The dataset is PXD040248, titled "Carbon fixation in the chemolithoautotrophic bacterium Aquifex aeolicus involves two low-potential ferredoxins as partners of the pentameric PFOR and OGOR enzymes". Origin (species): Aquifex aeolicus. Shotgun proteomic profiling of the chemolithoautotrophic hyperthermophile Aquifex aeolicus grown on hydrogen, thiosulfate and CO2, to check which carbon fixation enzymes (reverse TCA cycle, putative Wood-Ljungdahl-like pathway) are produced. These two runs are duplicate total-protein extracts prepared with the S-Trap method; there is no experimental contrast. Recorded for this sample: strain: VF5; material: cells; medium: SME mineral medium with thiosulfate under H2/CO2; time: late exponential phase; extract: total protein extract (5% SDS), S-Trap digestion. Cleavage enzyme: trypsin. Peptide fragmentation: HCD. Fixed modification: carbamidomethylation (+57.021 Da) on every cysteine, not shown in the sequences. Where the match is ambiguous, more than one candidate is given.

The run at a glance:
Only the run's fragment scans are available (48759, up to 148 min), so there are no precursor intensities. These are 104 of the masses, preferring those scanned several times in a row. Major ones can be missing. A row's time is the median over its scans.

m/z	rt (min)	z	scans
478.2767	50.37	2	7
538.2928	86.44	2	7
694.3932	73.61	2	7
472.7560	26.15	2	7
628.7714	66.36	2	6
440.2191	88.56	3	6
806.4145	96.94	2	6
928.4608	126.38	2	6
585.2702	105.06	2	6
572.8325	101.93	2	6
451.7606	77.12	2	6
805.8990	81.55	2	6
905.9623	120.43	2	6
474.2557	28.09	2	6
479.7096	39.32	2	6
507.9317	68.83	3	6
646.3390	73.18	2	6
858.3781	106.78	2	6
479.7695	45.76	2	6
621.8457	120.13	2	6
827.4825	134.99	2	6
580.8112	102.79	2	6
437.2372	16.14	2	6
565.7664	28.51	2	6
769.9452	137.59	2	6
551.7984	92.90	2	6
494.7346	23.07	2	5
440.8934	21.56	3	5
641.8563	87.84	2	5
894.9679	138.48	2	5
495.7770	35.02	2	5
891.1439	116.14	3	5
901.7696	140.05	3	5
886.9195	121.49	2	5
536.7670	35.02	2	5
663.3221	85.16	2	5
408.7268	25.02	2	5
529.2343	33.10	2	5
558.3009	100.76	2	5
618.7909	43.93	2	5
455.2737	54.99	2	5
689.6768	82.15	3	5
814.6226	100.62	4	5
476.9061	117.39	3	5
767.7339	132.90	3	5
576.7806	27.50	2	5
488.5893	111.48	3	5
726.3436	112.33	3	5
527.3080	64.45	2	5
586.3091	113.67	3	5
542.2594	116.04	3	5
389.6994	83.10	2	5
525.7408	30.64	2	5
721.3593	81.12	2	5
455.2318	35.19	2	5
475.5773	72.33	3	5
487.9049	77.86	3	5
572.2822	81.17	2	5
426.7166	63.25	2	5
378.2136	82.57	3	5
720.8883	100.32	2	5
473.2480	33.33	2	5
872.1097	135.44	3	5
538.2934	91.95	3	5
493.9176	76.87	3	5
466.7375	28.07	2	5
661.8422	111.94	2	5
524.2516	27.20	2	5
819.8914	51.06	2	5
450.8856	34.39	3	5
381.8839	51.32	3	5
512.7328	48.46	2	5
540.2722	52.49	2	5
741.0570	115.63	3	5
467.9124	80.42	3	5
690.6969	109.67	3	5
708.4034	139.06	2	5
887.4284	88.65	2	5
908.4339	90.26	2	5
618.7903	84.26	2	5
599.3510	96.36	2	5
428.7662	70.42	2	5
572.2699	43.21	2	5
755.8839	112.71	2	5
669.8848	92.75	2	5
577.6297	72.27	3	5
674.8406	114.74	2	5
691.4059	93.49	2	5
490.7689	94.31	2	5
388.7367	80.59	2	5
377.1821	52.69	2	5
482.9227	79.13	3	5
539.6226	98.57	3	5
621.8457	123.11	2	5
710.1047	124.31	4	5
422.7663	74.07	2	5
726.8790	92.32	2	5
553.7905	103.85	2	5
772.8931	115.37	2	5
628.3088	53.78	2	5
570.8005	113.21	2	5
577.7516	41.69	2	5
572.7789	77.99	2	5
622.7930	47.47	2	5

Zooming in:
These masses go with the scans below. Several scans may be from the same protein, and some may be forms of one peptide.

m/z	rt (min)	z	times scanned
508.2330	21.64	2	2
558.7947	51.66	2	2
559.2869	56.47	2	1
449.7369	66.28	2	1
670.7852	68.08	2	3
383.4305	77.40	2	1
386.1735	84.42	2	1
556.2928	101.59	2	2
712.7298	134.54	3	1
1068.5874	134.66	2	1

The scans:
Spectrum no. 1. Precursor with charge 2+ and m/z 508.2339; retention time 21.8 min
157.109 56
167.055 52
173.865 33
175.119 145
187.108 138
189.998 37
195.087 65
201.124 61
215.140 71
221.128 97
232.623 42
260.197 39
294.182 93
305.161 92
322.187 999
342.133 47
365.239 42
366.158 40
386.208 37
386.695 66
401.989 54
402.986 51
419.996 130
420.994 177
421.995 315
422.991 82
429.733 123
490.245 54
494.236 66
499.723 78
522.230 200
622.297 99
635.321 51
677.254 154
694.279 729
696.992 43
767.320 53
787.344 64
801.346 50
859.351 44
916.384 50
Match: RYSDGDFR
Confidence: 99%
From: Fumarate reductase iron-sulfur subunit (frdB2, O66892)
Explained peaks: y1-18 at 157.11 | y1 at 175.12 | y2-17 at 305.16 | y2 at 322.19 | y4 at 494.24 | p-17^2 at 499.72 | b4 at 522.23 | b6-17 at 677.25 | b6 at 694.28 | y7 at 859.35

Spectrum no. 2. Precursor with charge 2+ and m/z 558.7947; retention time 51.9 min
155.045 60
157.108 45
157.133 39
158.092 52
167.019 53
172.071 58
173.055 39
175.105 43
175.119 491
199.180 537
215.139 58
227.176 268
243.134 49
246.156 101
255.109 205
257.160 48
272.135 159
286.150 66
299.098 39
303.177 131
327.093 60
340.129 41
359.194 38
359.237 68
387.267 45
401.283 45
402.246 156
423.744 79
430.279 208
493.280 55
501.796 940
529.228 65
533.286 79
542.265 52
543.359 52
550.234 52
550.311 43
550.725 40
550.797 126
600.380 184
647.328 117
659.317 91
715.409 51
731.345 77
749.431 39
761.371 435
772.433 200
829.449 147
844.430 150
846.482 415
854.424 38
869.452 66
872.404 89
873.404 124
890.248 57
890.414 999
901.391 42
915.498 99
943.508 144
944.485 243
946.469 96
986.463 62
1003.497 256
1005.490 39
Match: ILENNMVQR
Confidence: 99%
From: Fumarate reductase iron-sulfur subunit (frdB2, O66892)
Explained peaks: y1-18 at 157.11 | y1-17 at 158.09 | y1 at 175.12 | a2 at 199.18 | internal-LE-28 at 215.14 | b2 at 227.18 | internal-LE at 243.13 | y2-17 at 286.15 | y2 at 303.18 | y3 at 402.25 | y4 at 533.29 | y5 at 647.33 | y6 at 761.37 | y7-18 at 872.40 | y7 at 890.41 | y8-17 at 986.46 | y8 at 1003.50

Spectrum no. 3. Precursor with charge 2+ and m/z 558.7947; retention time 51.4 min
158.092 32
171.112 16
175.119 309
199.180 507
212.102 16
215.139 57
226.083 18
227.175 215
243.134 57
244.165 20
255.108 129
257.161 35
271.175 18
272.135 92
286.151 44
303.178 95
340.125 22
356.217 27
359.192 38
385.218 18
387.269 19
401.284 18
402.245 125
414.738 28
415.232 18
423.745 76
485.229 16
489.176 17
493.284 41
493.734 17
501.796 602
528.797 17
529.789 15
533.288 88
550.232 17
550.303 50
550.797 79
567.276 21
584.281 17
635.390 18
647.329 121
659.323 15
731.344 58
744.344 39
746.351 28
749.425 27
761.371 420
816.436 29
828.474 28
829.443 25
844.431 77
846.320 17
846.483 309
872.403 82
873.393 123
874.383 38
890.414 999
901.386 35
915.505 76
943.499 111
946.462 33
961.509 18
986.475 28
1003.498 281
Same precursor as scan 2 and at about the same time. Recurring here: scan 2's y1, y2, y3, y4, y5, y6, y7 and y8.
Match: ILENNMVQR
Confidence: 99%
From: Fumarate reductase iron-sulfur subunit (frdB2, O66892)
Explained peaks: y1-17 at 158.09 | y1 at 175.12 | a2 at 199.18 | internal-LE-28 at 215.14 | b2 at 227.18 | internal-LE at 243.13 | y2-17 at 286.15 | y2 at 303.18 | b3 at 356.22 | y3-17 at 385.22 | y3 at 402.25 | internal-ENNM at 489.18 | y8-17^2 at 493.73 | y4 at 533.29 | b5-17 at 567.28 | y5 at 647.33 | y6-17 at 744.34 | y6 at 761.37 | y7-18 at 872.40 | y7-17 at 873.39 | y7 at 890.41 | y8-17 at 986.48 | y8 at 1003.50

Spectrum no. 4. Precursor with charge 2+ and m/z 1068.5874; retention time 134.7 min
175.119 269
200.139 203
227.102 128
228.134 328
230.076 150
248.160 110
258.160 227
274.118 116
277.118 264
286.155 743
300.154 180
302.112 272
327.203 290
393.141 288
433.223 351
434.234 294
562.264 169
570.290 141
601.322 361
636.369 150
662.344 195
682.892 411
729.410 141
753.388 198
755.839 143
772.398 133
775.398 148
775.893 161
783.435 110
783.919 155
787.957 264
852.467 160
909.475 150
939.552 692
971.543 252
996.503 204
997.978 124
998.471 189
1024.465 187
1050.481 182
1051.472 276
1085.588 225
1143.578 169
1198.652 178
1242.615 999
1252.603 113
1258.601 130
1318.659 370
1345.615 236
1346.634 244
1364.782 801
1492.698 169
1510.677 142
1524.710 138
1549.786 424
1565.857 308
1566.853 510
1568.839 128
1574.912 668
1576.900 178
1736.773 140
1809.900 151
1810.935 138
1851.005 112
Match: VWFEPLPTNIPLKPDELK
Confidence: 90%
From: Fumarate reductase iron-sulfur subunit (frdB2, O66892)
Explained peaks: a2 at 258.16 | b2 at 286.16 | b3 at 433.22 | b4 at 562.26 | y5 at 601.32 | internal-PLPTNI at 636.37 | y12^2 at 682.89 | y6 at 729.41 | b6 at 772.40 | y14^2 at 787.96 | y15^2 at 852.47 | y8 at 939.55 | y12 at 1364.78 | y14 at 1574.91 | y16 at 1851.01

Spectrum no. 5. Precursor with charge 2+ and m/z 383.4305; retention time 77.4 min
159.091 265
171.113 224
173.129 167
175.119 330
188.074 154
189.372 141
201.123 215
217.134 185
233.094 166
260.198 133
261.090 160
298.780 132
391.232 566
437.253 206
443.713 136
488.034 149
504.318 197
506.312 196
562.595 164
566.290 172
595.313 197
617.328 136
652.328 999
Match: no peptide assigned

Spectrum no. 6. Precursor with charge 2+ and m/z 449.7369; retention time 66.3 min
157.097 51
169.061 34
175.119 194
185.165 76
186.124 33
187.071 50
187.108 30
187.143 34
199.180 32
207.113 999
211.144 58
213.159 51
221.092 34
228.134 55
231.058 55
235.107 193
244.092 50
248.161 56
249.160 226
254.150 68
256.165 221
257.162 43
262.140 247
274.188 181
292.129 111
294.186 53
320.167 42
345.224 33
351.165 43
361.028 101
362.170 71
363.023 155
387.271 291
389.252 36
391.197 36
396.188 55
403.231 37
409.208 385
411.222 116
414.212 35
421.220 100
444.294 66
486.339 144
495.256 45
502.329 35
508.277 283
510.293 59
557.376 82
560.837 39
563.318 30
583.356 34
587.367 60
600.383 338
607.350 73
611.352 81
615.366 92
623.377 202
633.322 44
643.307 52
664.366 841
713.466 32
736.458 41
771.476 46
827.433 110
Match: AYGVVFDK
Confidence: 99%
From: Fumarate reductase iron-sulfur subunit (frdB2, O66892)
Explained peaks: internal-GV at 157.10 | a2 at 207.11 | internal-YG at 221.09 | b2 at 235.11 | internal-GVV at 256.17 | y2 at 262.14 | b3 at 292.13 | internal-VFD at 362.17 | b4 at 391.20 | internal-GVVF at 403.23 | y3 at 409.21 | y4 at 508.28 | y5 at 607.35 | y6 at 664.37 | y7 at 827.43

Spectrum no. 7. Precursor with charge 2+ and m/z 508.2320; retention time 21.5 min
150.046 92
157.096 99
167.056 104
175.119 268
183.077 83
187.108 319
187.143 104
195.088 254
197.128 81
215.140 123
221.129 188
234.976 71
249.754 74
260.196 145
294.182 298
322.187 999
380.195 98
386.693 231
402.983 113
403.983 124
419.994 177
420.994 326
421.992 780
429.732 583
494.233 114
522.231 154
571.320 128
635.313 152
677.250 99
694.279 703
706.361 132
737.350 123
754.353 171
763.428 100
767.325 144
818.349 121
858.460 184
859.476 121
The same precursor as scan 1 and at about the same time. Recurring here: scan 1's b4, b6, y1, y2 and y4.
Match: RYSDGDFR
Confidence: 90%
From: Fumarate reductase iron-sulfur subunit (frdB2, O66892)
Explained peaks: y1 at 175.12 | y2 at 322.19 | y4 at 494.23 | b4 at 522.23 | b6-17 at 677.25 | b6 at 694.28

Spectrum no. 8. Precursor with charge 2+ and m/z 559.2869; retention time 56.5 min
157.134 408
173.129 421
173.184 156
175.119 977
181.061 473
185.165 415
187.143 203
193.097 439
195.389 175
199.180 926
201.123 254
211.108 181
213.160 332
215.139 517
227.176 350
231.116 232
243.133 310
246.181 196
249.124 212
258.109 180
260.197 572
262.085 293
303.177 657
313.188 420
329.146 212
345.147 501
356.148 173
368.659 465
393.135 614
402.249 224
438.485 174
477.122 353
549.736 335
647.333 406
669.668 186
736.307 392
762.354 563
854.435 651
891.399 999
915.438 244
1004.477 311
Relative to scan 2, this peptide measures about 0.98 Da heavier. Shared peaks include scan 2's b2, y1, y2, y3 and y5. Shifted by that mass: that scan's y6 to 762.35, y7 to 891.40, y8 to 1004.48.
Match: ILEN(+0.98)NMVQR
Confidence: 98%
From: Fumarate reductase iron-sulfur subunit (frdB2, O66892)
Explained peaks: y1 at 175.12 | a2 at 199.18 | b2 at 227.18 | y2 at 303.18 | y3 at 402.25 | y5 at 647.33 | y6 at 762.35 | y7 at 891.40 | y8 at 1004.48

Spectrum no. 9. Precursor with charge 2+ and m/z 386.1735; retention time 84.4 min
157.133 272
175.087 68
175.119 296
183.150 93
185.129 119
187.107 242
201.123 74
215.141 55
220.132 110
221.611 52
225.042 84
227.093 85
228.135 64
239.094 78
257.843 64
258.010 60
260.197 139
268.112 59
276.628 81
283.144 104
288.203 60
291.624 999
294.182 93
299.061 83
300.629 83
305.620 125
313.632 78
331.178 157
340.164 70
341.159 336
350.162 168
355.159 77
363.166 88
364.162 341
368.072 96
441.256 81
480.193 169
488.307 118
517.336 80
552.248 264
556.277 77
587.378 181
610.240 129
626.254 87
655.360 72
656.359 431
Match: no peptide assigned

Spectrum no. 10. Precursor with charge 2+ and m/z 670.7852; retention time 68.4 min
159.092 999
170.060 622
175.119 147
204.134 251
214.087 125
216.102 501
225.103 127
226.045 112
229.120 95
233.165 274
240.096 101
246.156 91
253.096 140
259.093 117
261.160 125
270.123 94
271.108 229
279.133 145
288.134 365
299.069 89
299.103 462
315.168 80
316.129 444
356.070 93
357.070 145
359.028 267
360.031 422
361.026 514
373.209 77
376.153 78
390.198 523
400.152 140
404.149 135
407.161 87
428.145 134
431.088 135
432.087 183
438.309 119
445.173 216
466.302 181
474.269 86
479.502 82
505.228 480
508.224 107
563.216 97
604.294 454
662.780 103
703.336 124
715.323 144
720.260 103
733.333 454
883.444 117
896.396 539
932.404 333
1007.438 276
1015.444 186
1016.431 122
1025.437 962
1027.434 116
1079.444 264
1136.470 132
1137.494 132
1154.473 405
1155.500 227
Match: WEEYEVDGEGK
Confidence: 99%
From: Fumarate reductase iron-sulfur subunit (frdB2, O66892)
Explained peaks: immonium W at 159.09 | y2 at 204.13 | internal-EV at 229.12 | internal-EE at 259.09 | a2 at 288.13 | y3-18 at 315.17 | b2 at 316.13 | y4 at 390.20 | b3 at 445.17 | y5 at 505.23 | y6 at 604.29 | y7-18 at 715.32 | y7 at 733.33 | y8 at 896.40 | y9-18 at 1007.44 | y9 at 1025.44 | y10-18 at 1136.47 | y10 at 1154.47

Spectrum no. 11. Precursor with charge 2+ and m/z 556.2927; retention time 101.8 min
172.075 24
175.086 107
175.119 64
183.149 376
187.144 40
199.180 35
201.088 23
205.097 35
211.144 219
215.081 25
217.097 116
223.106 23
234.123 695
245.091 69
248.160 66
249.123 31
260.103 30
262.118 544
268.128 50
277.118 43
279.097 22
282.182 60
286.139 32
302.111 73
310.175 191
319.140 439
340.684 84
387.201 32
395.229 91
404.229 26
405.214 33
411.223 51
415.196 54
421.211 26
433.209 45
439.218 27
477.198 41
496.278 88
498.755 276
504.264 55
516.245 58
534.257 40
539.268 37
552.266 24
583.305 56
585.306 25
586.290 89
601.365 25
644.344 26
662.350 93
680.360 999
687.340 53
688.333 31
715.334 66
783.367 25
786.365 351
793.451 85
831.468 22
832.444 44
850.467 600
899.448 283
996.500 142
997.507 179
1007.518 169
Match: NFGLPSTFTK
Confidence: 99%
From: Fumarate reductase iron-sulfur subunit (frdB2, O66892)
Explained peaks: internal-LP-28 at 183.15 | internal-FG at 205.10 | internal-LP at 211.14 | a2 at 234.12 | b2-17 at 245.09 | y2 at 248.16 | internal-TF at 249.12 | b2 at 262.12 | internal-PST-18 at 268.13 | internal-PST at 286.14 | b3-17 at 302.11 | b3 at 319.14 | y6^2 at 340.68 | y3 at 395.23 | b4-17 at 415.20 | internal-PSTF at 433.21 | y4 at 496.28 | internal-PSTFT at 534.26 | y5 at 583.31 | y6-18 at 662.35 | y6 at 680.36 | y7 at 793.45 | y8 at 850.47

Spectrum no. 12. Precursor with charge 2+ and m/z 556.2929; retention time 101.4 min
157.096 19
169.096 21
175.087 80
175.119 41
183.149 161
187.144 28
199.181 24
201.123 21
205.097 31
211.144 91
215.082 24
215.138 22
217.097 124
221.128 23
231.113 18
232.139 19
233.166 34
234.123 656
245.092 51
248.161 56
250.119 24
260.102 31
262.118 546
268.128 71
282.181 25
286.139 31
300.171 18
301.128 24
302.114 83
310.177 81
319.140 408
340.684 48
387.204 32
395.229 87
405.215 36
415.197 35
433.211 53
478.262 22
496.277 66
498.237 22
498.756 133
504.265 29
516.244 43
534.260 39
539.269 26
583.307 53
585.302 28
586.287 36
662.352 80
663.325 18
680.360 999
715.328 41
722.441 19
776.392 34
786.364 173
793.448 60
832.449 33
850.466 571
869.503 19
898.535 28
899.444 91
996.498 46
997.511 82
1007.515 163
Same precursor as scan 11 and at about the same time. Recurring here: that scan's y2, y3, y4, y5, y6, y6^2, y7 and y8.
Match: NFGLPSTFTK
Confidence: 99%
From: Fumarate reductase iron-sulfur subunit (frdB2, O66892)
Explained peaks: internal-LP-28 at 183.15 | internal-FG at 205.10 | internal-LP at 211.14 | a2 at 234.12 | b2-17 at 245.09 | y2 at 248.16 | b2 at 262.12 | internal-PST-18 at 268.13 | internal-PST at 286.14 | b3-18 at 301.13 | b3-17 at 302.11 | b3 at 319.14 | y6^2 at 340.68 | y3 at 395.23 | b4-17 at 415.20 | internal-PSTF at 433.21 | y4-18 at 478.26 | y4 at 496.28 | y5 at 583.31 | y6-18 at 662.35 | y6 at 680.36 | y7 at 793.45 | y8-18 at 832.45 | y8 at 850.47

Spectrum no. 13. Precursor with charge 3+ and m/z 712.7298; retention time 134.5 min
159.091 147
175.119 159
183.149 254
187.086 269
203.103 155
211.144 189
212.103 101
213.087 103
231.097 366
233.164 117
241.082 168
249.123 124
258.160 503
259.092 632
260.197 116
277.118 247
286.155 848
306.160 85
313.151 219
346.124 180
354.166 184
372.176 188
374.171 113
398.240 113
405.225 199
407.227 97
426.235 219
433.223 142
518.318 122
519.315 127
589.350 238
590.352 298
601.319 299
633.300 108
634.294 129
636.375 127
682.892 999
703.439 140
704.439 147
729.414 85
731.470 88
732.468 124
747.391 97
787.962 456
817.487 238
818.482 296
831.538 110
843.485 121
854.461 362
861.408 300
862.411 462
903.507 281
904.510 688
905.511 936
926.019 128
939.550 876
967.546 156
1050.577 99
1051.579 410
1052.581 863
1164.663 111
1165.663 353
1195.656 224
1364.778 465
The same neutral mass as scan 4, at another charge and at about the same time. Recurring here: that scan's b2, b3, y5, y6, y8, y12, y12^2 and y14^2.
Match: VWFEPLPTNIPLKPDELK
Confidence: 90%
From: Fumarate reductase iron-sulfur subunit (frdB2, O66892)
Explained peaks: immonium W at 159.09 | a2 at 258.16 | y2 at 260.20 | b2 at 286.16 | internal-PTN at 313.15 | internal-FEP at 374.17 | a3 at 405.23 | internal-LPTN at 426.24 | b3 at 433.22 | y5 at 601.32 | internal-PLPTNI at 636.38 | y12^2 at 682.89 | y6 at 729.41 | y14^2 at 787.96 | y16^2 at 926.02 | y8 at 939.55 | y12 at 1364.78

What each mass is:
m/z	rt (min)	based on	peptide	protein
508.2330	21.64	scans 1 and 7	RYSDGDFR	frdB2
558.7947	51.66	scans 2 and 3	ILENNMVQR	frdB2
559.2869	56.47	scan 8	ILEN(+0.98)NMVQR	frdB2
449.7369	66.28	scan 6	AYGVVFDK	frdB2
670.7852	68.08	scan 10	WEEYEVDGEGK	frdB2
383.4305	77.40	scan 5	unassigned	-
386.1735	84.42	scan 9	unassigned	-
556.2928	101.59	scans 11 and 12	NFGLPSTFTK	frdB2
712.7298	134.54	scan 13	VWFEPLPTNIPLKPDELK	frdB2
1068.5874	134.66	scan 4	VWFEPLPTNIPLKPDELK	frdB2

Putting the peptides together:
- Scans 1, 2, 3, 4, 6, 7, 8, 10, 11, 12 and 13: 6 peptides of Fumarate reductase iron-sulfur subunit (frdB2, O66892). These scans cover residues 7-25, 105-122, 148-165 and 207-215 of its 230 residues.